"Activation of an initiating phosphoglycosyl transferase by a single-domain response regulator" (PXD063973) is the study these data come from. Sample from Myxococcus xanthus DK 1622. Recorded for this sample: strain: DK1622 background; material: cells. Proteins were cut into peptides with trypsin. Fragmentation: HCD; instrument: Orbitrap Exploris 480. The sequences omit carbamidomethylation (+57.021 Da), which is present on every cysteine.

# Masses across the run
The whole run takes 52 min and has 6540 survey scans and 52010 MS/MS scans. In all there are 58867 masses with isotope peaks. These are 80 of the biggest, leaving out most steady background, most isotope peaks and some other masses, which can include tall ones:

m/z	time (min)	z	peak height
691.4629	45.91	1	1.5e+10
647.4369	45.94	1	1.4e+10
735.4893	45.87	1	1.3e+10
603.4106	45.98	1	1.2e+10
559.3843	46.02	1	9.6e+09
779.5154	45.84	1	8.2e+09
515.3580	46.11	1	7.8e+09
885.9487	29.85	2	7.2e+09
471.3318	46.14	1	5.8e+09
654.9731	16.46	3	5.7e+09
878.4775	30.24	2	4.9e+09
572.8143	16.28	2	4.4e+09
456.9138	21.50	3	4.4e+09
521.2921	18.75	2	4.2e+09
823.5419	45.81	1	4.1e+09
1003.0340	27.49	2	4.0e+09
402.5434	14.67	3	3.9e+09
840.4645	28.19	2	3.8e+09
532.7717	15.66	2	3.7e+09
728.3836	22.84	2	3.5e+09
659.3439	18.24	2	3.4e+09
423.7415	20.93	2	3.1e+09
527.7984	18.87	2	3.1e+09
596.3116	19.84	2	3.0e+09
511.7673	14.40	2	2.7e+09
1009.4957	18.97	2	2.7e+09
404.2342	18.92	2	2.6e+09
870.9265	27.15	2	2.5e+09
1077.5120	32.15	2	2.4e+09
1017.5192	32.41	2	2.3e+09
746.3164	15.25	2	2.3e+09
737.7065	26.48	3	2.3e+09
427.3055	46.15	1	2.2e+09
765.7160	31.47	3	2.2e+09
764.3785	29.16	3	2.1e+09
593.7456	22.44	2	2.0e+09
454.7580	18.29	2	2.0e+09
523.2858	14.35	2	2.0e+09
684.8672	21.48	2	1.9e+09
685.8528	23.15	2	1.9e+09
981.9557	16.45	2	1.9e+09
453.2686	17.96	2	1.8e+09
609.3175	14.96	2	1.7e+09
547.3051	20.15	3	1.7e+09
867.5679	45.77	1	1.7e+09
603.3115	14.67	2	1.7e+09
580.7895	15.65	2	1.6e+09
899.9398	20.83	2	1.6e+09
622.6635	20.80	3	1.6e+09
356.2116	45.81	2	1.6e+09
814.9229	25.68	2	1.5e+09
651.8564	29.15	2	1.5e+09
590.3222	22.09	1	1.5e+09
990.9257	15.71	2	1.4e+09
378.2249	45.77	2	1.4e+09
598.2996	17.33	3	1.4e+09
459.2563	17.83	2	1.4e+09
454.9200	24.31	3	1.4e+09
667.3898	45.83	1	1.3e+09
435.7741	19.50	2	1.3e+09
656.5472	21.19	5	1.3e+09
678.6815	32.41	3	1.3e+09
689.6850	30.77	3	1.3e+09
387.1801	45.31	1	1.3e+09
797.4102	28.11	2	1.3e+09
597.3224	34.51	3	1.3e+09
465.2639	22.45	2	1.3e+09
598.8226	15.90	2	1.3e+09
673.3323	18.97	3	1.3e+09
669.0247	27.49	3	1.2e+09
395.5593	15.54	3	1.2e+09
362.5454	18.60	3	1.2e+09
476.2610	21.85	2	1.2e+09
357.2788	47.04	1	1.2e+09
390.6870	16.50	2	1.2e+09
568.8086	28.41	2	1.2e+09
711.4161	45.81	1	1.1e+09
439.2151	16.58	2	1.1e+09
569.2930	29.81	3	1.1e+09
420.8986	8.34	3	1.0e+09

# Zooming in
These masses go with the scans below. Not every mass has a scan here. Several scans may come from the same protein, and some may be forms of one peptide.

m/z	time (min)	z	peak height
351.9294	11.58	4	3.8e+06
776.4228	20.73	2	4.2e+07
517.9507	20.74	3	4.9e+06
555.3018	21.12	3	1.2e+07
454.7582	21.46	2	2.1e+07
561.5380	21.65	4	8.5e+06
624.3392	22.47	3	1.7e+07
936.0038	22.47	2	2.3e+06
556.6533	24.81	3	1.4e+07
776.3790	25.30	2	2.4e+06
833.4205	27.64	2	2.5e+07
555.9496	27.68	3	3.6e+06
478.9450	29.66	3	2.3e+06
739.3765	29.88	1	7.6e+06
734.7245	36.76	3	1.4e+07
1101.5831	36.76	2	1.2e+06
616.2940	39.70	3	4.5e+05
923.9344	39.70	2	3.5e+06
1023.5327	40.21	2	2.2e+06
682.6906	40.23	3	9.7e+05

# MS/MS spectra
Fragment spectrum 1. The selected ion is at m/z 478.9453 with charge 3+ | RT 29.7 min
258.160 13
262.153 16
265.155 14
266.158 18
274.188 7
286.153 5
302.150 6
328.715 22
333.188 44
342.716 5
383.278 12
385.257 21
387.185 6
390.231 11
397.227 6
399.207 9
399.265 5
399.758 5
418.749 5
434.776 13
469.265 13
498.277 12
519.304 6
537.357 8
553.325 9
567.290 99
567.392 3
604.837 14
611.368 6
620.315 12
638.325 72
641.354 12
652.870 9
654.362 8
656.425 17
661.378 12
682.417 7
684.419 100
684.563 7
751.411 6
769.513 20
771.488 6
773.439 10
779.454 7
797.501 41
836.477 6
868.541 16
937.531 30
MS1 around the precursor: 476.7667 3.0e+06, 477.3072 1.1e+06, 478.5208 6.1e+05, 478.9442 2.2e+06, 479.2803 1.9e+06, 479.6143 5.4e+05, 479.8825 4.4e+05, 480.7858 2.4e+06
Match: LLRPGFLASFASR
Certainty: high
Annotated peaks:
  262.153 y(2)
  333.188 y(3)
  567.290 y(5)
  638.325 y(6)
  751.411 y(7)
  604.837 y(11)++
  661.378 y(12)++
  383.278 b(3)
  537.357 b(5)
  684.419 b(6)
  342.716 b(6)++
  797.501 b(7)
  868.541 b(8)
  434.776 b(8)++
  620.315 y(6)-H2O
  652.870 y(12)-NH3++
  656.425 a(6)
  769.513 a(7)
  302.150 PGF internal

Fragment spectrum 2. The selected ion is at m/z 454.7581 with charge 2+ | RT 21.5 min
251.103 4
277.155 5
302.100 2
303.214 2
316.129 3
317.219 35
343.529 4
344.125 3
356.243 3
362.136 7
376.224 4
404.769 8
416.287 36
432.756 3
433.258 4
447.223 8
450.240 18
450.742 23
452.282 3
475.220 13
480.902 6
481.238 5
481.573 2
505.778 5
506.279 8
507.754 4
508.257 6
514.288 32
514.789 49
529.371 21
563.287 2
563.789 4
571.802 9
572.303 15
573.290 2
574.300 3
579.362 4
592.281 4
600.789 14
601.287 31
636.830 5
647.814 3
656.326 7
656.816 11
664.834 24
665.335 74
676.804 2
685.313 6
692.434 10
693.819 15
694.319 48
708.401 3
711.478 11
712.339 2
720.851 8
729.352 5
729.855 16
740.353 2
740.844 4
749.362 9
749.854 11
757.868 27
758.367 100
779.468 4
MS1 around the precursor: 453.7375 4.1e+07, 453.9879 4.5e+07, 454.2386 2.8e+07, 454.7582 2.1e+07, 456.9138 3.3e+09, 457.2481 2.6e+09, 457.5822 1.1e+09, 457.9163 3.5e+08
Match: ESYLVIGK
Certainty: high
Annotated peaks:
  317.219 y(3)
  416.287 y(4)
  529.371 y(5)
  692.434 y(6)
  779.468 y(7)
  362.136 b(3)-H2O
  475.220 b(4)-H2O

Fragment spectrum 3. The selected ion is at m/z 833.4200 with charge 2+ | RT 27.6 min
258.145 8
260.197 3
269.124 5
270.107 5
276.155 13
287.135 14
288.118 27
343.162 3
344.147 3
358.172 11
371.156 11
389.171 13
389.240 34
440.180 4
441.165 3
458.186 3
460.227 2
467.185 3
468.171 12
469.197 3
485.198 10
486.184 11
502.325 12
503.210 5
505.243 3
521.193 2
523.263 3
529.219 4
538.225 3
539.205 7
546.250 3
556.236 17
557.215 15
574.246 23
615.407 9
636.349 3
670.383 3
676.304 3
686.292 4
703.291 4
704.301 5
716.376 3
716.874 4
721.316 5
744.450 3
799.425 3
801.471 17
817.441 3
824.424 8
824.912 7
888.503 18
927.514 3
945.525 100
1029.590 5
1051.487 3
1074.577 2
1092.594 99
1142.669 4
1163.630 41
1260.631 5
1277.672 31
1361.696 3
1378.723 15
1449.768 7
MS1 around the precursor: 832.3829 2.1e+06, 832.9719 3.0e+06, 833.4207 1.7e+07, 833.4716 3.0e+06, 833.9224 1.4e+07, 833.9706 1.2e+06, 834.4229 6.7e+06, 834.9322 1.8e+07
Match: SEATNAFGSGELILEK
Certainty: high
Annotated peaks:
  276.155 y(2)
  389.240 y(3)
  502.325 y(4)
  615.407 y(5)
  744.450 y(6)
  801.471 y(7)
  888.503 y(8)
  945.525 y(9)
  1092.594 y(10)
  1163.630 y(11)
  1277.672 y(12)
  1378.723 y(13)
  1449.768 y(14)
  288.118 b(3)
  389.171 b(4)
  503.210 b(5)
  574.246 b(6)
  721.316 b(7)
  258.145 y(2)-H2O
  927.514 y(9)-H2O
  1074.577 y(10)-H2O
  1361.696 y(13)-NH3
  716.376 y(14)-H2O++
  716.874 y(14)-NH3++
  270.107 b(3)-H2O
  371.156 b(4)-H2O
  485.198 b(5)-H2O
  486.184 b(5)-NH3
  556.236 b(6)-H2O
  557.215 b(6)-NH3
  546.250 a(6)
  824.912 precursor-NH3++
  269.124 ATN-H2O internal
  287.135 ATN internal
  358.172 ATNA internal

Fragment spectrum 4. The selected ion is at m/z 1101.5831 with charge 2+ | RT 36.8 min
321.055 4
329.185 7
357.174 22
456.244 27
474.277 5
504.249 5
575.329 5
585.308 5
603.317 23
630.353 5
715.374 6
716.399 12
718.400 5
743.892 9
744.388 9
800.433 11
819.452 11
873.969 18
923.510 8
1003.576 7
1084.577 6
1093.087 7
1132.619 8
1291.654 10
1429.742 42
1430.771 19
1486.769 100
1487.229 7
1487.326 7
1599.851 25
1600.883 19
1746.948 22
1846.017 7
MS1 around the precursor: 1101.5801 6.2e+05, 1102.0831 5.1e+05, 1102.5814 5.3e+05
Match: DAGLVFIGPEAEAITLMGNKR
Certainty: high
Annotated peaks:
  474.277 y(4)
  718.400 y(6)
  819.452 y(7)
  1003.576 y(9)
  1132.619 y(10)
  1429.742 y(13)
  715.374 y(13)++
  1486.769 y(14)
  743.892 y(14)++
  1599.851 y(15)
  800.433 y(15)++
  1746.948 y(16)
  873.969 y(16)++
  1846.017 y(17)
  923.510 y(17)++
  357.174 b(4)
  456.244 b(5)
  603.317 b(6)
  716.399 b(7)
  585.308 b(6)-H2O
  329.185 a(4)
  1093.087 precursor-NH3++
  744.388 y(14)++ M+1

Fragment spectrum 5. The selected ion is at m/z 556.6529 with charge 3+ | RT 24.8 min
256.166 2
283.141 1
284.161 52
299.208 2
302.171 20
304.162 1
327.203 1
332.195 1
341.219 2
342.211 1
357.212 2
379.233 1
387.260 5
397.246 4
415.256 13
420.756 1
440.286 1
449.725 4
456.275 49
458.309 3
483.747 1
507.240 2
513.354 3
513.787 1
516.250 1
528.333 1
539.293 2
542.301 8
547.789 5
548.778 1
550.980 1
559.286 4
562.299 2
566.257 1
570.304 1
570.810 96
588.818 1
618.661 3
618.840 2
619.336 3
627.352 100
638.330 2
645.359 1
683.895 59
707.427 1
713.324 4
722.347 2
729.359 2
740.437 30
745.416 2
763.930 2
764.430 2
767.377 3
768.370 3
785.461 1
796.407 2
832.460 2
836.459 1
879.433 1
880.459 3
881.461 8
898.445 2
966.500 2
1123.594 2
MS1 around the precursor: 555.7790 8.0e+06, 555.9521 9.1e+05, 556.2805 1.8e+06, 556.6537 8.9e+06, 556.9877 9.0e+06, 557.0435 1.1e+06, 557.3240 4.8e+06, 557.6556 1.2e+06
Match: STLLIGGDARPELVAR
Certainty: high
Annotated peaks:
  458.309 y(4)
  420.756 y(7)++
  456.275 y(8)++
  513.787 y(9)++
  542.301 y(10)++
  570.810 y(11)++
  627.352 y(12)++
  683.895 y(13)++
  740.437 y(14)++
  302.171 b(3)
  415.256 b(4)
  1123.594 y(11)-NH3
  562.299 y(11)-NH3++
  618.840 y(12)-NH3++
  284.161 b(3)-H2O
  397.246 b(4)-H2O
  387.260 a(4)
  550.980 precursor-NH3+++
  341.219 LIGG internal
  619.336 y(12)-NH3++ M+1

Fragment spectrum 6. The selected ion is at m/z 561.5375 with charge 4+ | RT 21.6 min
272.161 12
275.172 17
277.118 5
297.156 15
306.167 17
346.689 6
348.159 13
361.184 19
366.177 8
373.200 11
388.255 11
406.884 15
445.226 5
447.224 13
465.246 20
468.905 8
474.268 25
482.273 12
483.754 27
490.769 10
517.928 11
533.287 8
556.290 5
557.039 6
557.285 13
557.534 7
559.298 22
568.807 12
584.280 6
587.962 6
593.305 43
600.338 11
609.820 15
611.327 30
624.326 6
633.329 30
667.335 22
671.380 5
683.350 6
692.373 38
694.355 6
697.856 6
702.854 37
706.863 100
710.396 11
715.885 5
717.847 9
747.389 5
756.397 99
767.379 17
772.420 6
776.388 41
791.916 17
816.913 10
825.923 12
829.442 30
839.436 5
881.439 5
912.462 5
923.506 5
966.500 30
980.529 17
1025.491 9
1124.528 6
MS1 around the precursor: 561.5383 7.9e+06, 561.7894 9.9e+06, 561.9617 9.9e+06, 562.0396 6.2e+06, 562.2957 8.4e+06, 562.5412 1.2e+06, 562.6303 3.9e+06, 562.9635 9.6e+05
Match: HVEVQVFADTHGNVVHLGER
Certainty: high
Annotated peaks:
  361.184 y(3)
  474.268 y(4)
  611.327 y(5)
  306.167 y(5)++
  710.396 y(6)
  923.506 y(8)
  980.529 y(9)
  490.769 y(9)++
  559.298 y(10)++
  373.200 y(10)+++
  609.820 y(11)++
  406.884 y(11)+++
  667.335 y(12)++
  445.226 y(12)+++
  702.854 y(13)++
  468.905 y(13)+++
  776.388 y(14)++
  517.928 y(14)+++
  825.923 y(15)++
  366.177 b(3)
  465.246 b(4)
  593.305 b(5)
  297.156 b(5)++
  692.373 b(6)
  346.689 b(6)++
  839.436 b(7)
  717.847 b(13)++
  767.379 b(14)++
  816.913 b(15)++
  881.439 y(16)-NH3++
  557.039 precursor-H2O++++
  557.285 precursor-NH3++++
  557.534 precursor-NH3++++ M+1
Apparently also in the isolation window: TAVFEAVHGTAPDIAGK (3+, m/z 561.96): b(3) 272.161, y(3) 275.172, y(4) 388.255, y(6) 600.338, y(8) 772.420, y(9) 829.442, b(9) 912.462, y(10) 966.500

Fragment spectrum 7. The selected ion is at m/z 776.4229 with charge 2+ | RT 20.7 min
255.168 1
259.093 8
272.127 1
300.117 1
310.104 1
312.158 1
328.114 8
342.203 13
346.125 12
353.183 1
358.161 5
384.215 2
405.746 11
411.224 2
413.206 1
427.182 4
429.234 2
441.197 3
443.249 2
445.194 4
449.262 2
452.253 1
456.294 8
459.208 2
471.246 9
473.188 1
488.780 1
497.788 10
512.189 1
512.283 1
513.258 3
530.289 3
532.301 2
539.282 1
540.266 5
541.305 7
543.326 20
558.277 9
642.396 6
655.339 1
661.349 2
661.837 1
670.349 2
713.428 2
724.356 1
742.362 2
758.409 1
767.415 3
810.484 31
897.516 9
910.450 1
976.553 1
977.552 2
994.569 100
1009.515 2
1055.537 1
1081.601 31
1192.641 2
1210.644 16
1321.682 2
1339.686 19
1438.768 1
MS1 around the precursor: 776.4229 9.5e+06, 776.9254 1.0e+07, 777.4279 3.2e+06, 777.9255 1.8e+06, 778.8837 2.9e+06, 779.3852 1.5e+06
Match: IVEESPSPAVSPALR
Certainty: high
Annotated peaks:
  456.294 y(4)
  543.326 y(5)
  642.396 y(6)
  713.428 y(7)
  810.484 y(8)
  405.746 y(8)++
  897.516 y(9)
  449.262 y(9)++
  994.569 y(10)
  497.788 y(10)++
  1081.601 y(11)
  541.305 y(11)++
  1210.644 y(12)
  1339.686 y(13)
  670.349 y(13)++
  1438.768 y(14)
  342.203 b(3)
  471.246 b(4)
  558.277 b(5)
  742.362 b(7)
  910.450 b(9)
  1009.515 b(10)
  976.553 y(10)-H2O
  488.780 y(10)-H2O++
  532.301 y(11)-H2O++
  1192.641 y(12)-H2O
  1321.682 y(13)-H2O
  661.837 y(13)-NH3++
  540.266 b(5)-H2O
  724.356 b(7)-H2O
  443.249 a(4)
  767.415 precursor-H2O++
  259.093 EE internal
  272.127 SPS internal
  328.114 EES-H2O internal
  346.125 EES internal
  353.183 PSPA internal
  358.161 VEE internal
  445.194 VEES internal
  452.253 PSPAV internal
  539.282 PSPAVS internal
  977.552 y(10)-H2O M+1

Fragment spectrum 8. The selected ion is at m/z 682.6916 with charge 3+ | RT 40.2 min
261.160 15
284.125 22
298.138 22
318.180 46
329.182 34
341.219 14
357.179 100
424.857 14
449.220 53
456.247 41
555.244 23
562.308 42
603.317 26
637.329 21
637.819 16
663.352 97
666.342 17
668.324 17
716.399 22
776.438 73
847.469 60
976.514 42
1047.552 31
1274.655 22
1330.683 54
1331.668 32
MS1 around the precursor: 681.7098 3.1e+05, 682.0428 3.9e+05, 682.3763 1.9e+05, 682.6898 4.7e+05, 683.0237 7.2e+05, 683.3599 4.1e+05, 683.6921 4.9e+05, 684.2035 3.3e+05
Relative to scan 4, the neutral mass is about 156.10 Da lighter. The peaks in common include that scan's b(4), b(5), b(6) and b(7). Moved by the same mass: scan 4's y(4) to 318.180 (y(3) here), y(6) to 562.308 (y(5) here), y(7) to 663.352 (y(6) here), y(9) to 847.469 (y(8) here), y(10) to 976.514 (y(9) here).
Match: DAGLVFIGPEAEAITLMGNK
Certainty: high
Annotated peaks:
  261.160 y(2)
  318.180 y(3)
  449.220 y(4)
  562.308 y(5)
  663.352 y(6)
  776.438 y(7)
  847.469 y(8)
  976.514 y(9)
  1047.552 y(10)
  637.329 y(12)++
  1330.683 y(13)
  357.179 b(4)
  456.247 b(5)
  603.317 b(6)
  716.399 b(7)
  329.182 a(4)
  284.125 GPE internal
  341.219 AGLV internal

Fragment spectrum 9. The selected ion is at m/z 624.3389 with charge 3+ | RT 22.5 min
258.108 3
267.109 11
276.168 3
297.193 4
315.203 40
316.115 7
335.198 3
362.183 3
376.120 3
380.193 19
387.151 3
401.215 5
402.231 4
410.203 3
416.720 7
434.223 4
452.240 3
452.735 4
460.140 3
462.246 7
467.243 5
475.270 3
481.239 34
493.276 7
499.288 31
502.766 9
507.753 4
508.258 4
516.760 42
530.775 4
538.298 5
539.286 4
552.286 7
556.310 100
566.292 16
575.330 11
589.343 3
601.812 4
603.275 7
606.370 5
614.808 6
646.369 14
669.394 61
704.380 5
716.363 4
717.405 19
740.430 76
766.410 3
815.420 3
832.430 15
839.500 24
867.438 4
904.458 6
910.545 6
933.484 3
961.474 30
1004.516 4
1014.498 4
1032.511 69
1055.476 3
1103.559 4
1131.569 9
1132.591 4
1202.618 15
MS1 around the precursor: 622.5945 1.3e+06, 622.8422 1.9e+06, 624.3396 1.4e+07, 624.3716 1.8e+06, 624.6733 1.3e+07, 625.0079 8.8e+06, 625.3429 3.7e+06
Match: GAPHVLAADEAVAIGPSPAK
Certainty: high
Annotated peaks:
  315.203 y(3)
  402.231 y(4)
  499.288 y(5)
  556.310 y(6)
  669.394 y(7)
  335.198 y(7)++
  740.430 y(8)
  839.500 y(9)
  462.246 b(5)
  575.330 b(6)
  646.369 b(7)
  717.405 b(8)
  832.430 b(9)
  416.720 b(9)++
  961.474 b(10)
  481.239 b(10)++
  1032.511 b(11)
  516.760 b(11)++
  566.292 b(12)++
  1202.618 b(13)
  601.812 b(13)++
  297.193 y(3)-H2O
  538.298 y(6)-H2O
  539.286 y(6)-NH3
  1014.498 b(11)-H2O
  507.753 b(11)-H2O++
  933.484 a(10)
  1004.516 a(11)
  258.108 AAD internal
  316.115 ADE internal
  387.151 AADE internal
  589.343 PHVLAA internal
  508.258 b(11)-H2O++ M+1

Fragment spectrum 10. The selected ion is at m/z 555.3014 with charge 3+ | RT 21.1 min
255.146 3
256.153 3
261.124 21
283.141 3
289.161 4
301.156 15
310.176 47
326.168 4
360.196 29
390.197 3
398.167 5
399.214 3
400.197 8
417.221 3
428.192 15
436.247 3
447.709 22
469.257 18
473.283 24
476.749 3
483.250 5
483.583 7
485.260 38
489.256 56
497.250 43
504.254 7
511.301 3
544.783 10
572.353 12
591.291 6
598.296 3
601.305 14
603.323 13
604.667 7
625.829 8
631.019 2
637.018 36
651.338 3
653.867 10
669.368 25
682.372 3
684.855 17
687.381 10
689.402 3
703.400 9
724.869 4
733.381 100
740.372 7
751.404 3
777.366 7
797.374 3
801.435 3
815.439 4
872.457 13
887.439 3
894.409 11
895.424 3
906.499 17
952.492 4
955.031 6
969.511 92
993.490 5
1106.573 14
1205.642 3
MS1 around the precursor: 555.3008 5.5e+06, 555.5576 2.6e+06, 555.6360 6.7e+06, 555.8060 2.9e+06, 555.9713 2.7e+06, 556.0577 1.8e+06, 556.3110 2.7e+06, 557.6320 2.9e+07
Match: VVPYVHPGQDVLANR
Certainty: high
Annotated peaks:
  289.161 y(2)
  360.196 y(3)
  473.283 y(4)
  572.353 y(5)
  687.381 y(6)
  815.439 y(7)
  872.457 y(8)
  969.511 y(9)
  485.260 y(9)++
  1106.573 y(10)
  1205.642 y(11)
  603.323 y(11)++
  684.855 y(12)++
  733.381 y(13)++
  489.256 y(13)+++
  669.368 y(6)-H2O
  399.214 y(7)-H2O++
  952.492 y(9)-NH3
  476.749 y(9)-NH3++
  544.783 y(10)-H2O++
  724.869 y(13)-NH3++
  261.124 PY internal
  283.141 PGQ internal
  398.167 PGQD internal
  400.197 YVH internal
  497.250 PYVH internal

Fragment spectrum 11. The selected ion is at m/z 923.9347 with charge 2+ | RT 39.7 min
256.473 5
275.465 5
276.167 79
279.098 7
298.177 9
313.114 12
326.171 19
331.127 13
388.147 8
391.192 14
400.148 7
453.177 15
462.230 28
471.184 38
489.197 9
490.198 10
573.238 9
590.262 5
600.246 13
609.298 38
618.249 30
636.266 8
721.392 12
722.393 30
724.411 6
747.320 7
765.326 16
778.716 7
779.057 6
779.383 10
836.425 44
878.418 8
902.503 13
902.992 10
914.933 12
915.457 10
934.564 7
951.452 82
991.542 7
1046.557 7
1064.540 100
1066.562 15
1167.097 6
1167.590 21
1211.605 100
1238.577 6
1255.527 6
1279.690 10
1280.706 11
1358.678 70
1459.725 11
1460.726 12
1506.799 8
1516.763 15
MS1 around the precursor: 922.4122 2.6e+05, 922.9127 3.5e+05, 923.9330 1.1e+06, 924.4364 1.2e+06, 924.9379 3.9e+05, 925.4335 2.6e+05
Match: AGSDGTFFLDNLFADTR
Certainty: high
Annotated peaks:
  276.167 y(2)
  391.192 y(3)
  462.230 y(4)
  609.298 y(5)
  722.393 y(6)
  836.425 y(7)
  951.452 y(8)
  1064.540 y(9)
  1211.605 y(10)
  1358.678 y(11)
  1459.725 y(12)
  1516.763 y(13)
  331.127 b(4)
  388.147 b(5)
  489.197 b(6)
  636.266 b(7)
  1238.577 b(12)
  313.114 b(4)-H2O
  471.184 b(6)-H2O
  618.249 b(7)-H2O
  765.326 b(8)-H2O
  878.418 b(9)-H2O
  914.933 precursor-H2O++
  1460.726 y(12) M+1

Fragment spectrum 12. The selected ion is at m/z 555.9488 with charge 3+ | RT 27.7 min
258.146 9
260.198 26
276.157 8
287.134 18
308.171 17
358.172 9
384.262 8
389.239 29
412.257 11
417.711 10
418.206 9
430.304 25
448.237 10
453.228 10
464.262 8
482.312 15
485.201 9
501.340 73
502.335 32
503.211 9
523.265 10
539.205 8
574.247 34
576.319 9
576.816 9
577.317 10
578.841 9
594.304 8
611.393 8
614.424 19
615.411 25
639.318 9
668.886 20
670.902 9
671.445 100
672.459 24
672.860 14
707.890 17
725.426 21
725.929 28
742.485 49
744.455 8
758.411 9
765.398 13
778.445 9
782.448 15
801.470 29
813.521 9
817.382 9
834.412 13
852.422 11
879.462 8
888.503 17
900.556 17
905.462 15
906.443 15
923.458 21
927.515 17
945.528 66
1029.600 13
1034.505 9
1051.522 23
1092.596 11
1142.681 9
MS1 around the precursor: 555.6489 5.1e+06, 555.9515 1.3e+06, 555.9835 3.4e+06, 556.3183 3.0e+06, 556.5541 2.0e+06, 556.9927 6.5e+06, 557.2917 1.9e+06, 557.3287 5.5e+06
The same neutral mass as scan 3, in a different charge state and at about the same time. Recurring here: that scan's y(2), y(3), y(5), y(6), y(7), y(8), y(9) and y(10).
Match: SEATNAFGSGELILEK
Certainty: high
Annotated peaks:
  276.157 y(2)
  389.239 y(3)
  615.411 y(5)
  744.455 y(6)
  801.470 y(7)
  888.503 y(8)
  945.528 y(9)
  1092.596 y(10)
  503.211 b(5)
  574.247 b(6)
  258.146 y(2)-H2O
  927.515 y(9)-H2O
  464.262 y(9)-H2O++
  485.201 b(5)-H2O
  287.134 ATN internal
  358.172 ATNA internal
Apparently also in the isolation window: TNIGHLESAAGIAGIIK (3+, m/z 555.65): y(2) 260.198, y(4) 430.304, y(5) 501.340, b(5) 523.265, y(6) 614.424, y(7) 671.445, y(8) 742.485, y(9) 813.521, b(8) 852.422, y(10) 900.556, b(9) 923.458, y(11) 1029.600, b(11) 1051.522, y(12) 1142.681

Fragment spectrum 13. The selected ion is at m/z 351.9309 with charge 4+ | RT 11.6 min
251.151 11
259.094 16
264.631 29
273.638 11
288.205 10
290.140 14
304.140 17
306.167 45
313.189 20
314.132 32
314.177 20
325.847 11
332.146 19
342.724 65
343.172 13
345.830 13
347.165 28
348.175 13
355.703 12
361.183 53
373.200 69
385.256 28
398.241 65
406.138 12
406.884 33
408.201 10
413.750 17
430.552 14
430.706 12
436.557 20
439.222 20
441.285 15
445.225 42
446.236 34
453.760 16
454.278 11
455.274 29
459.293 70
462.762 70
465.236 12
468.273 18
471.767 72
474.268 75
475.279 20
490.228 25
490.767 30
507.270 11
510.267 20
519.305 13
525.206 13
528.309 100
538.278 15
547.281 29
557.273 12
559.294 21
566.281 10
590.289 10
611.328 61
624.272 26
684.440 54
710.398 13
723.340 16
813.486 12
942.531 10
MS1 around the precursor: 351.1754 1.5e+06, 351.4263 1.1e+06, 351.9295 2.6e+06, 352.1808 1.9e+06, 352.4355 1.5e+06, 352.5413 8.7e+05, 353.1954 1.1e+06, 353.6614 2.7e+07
Compared with scan 6, the neutral mass is about 838.43 Da lighter. The peaks in common include that scan's y(5), y(5)++, y(6), y(9)++, y(10)++, y(10)+++, y(11)+++ and y(12)+++.
Match: ADTHGNVVHLGER
Certainty: high
Annotated peaks:
  361.183 y(3)
  474.268 y(4)
  611.328 y(5)
  306.167 y(5)++
  710.398 y(6)
  355.703 y(6)++
  490.767 y(9)++
  559.294 y(10)++
  373.200 y(10)+++
  406.884 y(11)+++
  445.225 y(12)+++
  343.172 y(3)-H2O
  313.189 NVV internal
  408.201 HGNV internal

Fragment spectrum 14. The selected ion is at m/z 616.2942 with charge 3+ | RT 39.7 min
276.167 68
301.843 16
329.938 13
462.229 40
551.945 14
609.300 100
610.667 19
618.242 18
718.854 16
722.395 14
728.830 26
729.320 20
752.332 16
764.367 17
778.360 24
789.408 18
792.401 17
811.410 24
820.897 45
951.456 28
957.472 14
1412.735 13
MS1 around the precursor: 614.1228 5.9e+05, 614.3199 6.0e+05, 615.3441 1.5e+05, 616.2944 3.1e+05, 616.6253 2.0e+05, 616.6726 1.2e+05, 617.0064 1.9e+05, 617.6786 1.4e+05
The same neutral mass as scan 11, in a different charge state and at about the same time. Recurring here: that scan's y(2), y(4), y(5) and y(8).
Match: AGSDGTFFLDNLFADTR
Certainty: fairly high
Annotated peaks:
  276.167 y(2)
  462.229 y(4)
  609.300 y(5)
  951.456 y(8)

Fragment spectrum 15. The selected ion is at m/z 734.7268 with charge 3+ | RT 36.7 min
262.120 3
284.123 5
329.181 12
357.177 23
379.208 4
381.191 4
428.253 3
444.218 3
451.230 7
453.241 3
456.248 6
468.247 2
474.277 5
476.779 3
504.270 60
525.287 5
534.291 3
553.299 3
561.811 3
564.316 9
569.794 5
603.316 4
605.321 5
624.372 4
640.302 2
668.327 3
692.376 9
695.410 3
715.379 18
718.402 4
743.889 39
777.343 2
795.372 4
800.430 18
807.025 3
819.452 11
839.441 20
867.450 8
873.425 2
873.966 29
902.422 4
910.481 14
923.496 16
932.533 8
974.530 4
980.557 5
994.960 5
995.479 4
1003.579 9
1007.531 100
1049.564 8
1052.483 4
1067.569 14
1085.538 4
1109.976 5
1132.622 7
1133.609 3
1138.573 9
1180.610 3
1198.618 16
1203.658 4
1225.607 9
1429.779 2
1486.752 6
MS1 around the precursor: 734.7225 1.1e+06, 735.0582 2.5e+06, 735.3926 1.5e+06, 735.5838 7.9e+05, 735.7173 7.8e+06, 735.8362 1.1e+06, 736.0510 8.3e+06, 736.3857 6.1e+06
Same neutral mass as scan 4, at another charge and at about the same time. Shared peaks include that scan's y(9), y(10), y(13)++, y(14), y(14)++, y(15)++, y(16)++ and y(17)++.
Match: DAGLVFIGPEAEAITLMGNKR
Certainty: high
Annotated peaks:
  474.277 y(4)
  605.321 y(5)
  718.402 y(6)
  819.452 y(7)
  932.533 y(8)
  1003.579 y(9)
  1132.622 y(10)
  1203.658 y(11)
  715.379 y(13)++
  1486.752 y(14)
  743.889 y(14)++
  800.430 y(15)++
  873.966 y(16)++
  923.496 y(17)++
  357.177 b(4)
  456.248 b(5)
  603.316 b(6)
  329.181 a(4)
  428.253 a(5)
  284.123 GPE internal
Apparently also in the isolation window: VKDPALAGDLSMPAFQIFER (3+, m/z 735.72): y(3) 451.230, y(4) 564.316, b(6) 624.372, y(5) 692.376, b(7) 695.410, y(6) 839.441, y(7) 910.481, y(8) 1007.531, b(11) 1067.569, y(9) 1138.573, b(12) 1198.618, y(10) 1225.607

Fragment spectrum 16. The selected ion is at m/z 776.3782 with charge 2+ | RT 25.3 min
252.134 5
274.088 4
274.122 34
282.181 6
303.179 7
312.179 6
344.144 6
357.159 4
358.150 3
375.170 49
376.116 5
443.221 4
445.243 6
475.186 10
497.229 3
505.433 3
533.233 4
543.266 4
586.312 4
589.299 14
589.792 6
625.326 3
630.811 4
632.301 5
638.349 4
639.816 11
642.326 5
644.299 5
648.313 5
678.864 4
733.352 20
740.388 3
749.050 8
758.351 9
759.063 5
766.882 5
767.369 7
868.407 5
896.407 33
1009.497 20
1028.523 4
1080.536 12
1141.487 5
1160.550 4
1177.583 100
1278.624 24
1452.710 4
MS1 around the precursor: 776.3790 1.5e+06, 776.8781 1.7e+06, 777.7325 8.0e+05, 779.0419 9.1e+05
Match: CLTPALYTVDDAGR
Certainty: high
Annotated peaks:
  303.179 y(3)
  533.233 y(5)
  632.301 y(6)
  733.352 y(7)
  896.407 y(8)
  1009.497 y(9)
  1080.536 y(10)
  1177.583 y(11)
  589.299 y(11)++
  1278.624 y(12)
  639.816 y(12)++
  274.122 b(2)
  375.170 b(3)
  543.266 b(5)
  1160.550 y(11)-NH3
  630.811 y(12)-H2O++
  357.159 b(3)-H2O
  767.369 precursor-H2O++
  282.181 PAL internal
  445.243 PALY internal

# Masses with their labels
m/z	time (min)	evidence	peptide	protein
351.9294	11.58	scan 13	ADTHGNVVHLGER	accC
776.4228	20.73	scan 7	IVEESPSPAVSPALR	accC
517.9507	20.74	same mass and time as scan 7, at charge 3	IVEESPSPAVSPALR	accC
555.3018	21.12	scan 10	VVPYVHPGQDVLANR	DUF1444 domain-containing protein (Q1CWR2)
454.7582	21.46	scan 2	ESYLVIGK	accC
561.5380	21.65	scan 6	HVEVQVFADTHGNVVHLGER	accC
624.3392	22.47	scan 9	GAPHVLAADEAVAIGPSPAK	accC
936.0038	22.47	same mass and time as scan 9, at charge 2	GAPHVLAADEAVAIGPSPAK	accC
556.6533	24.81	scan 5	STLLIGGDARPELVAR	DUF1444 domain-containing protein (Q1CWR2)
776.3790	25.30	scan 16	CLTPALYTVDDAGR	DUF1444 domain-containing protein (Q1CWR2)
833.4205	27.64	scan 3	SEATNAFGSGELILEK	accC
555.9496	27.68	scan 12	SEATNAFGSGELILEK	accC
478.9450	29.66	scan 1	LLRPGFLASFASR	DUF1444 domain-containing protein (Q1CWR2)
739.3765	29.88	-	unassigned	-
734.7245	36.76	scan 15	DAGLVFIGPEAEAITLMGNKR	accC
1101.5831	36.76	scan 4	DAGLVFIGPEAEAITLMGNKR	accC
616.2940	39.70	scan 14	AGSDGTFFLDNLFADTR	DUF1444 domain-containing protein (Q1CWR2)
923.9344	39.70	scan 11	AGSDGTFFLDNLFADTR	DUF1444 domain-containing protein (Q1CWR2)
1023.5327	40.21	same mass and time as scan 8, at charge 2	DAGLVFIGPEAEAITLMGNK	accC
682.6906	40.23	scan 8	DAGLVFIGPEAEAITLMGNK	accC

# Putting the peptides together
- Scans 1, 5, 10, 11, 14 and 16: 5 peptides of DUF1444 domain-containing protein (MXAN_7048, Q1CWR2). These scans cover residues 87-103, 240-252, 265-280 and 295-323 of its 455 residues.
- Scans 2, 3, 4, 6, 7, 8, 9, 12, 13 and 15: 8 peptides of Acetyl-CoA carboxylase, biotin carboxylase (accC, Q1DG58). These scans cover residues 40-67, 99-119, 188-203, 210-229 and 240-254 of its 664 residues.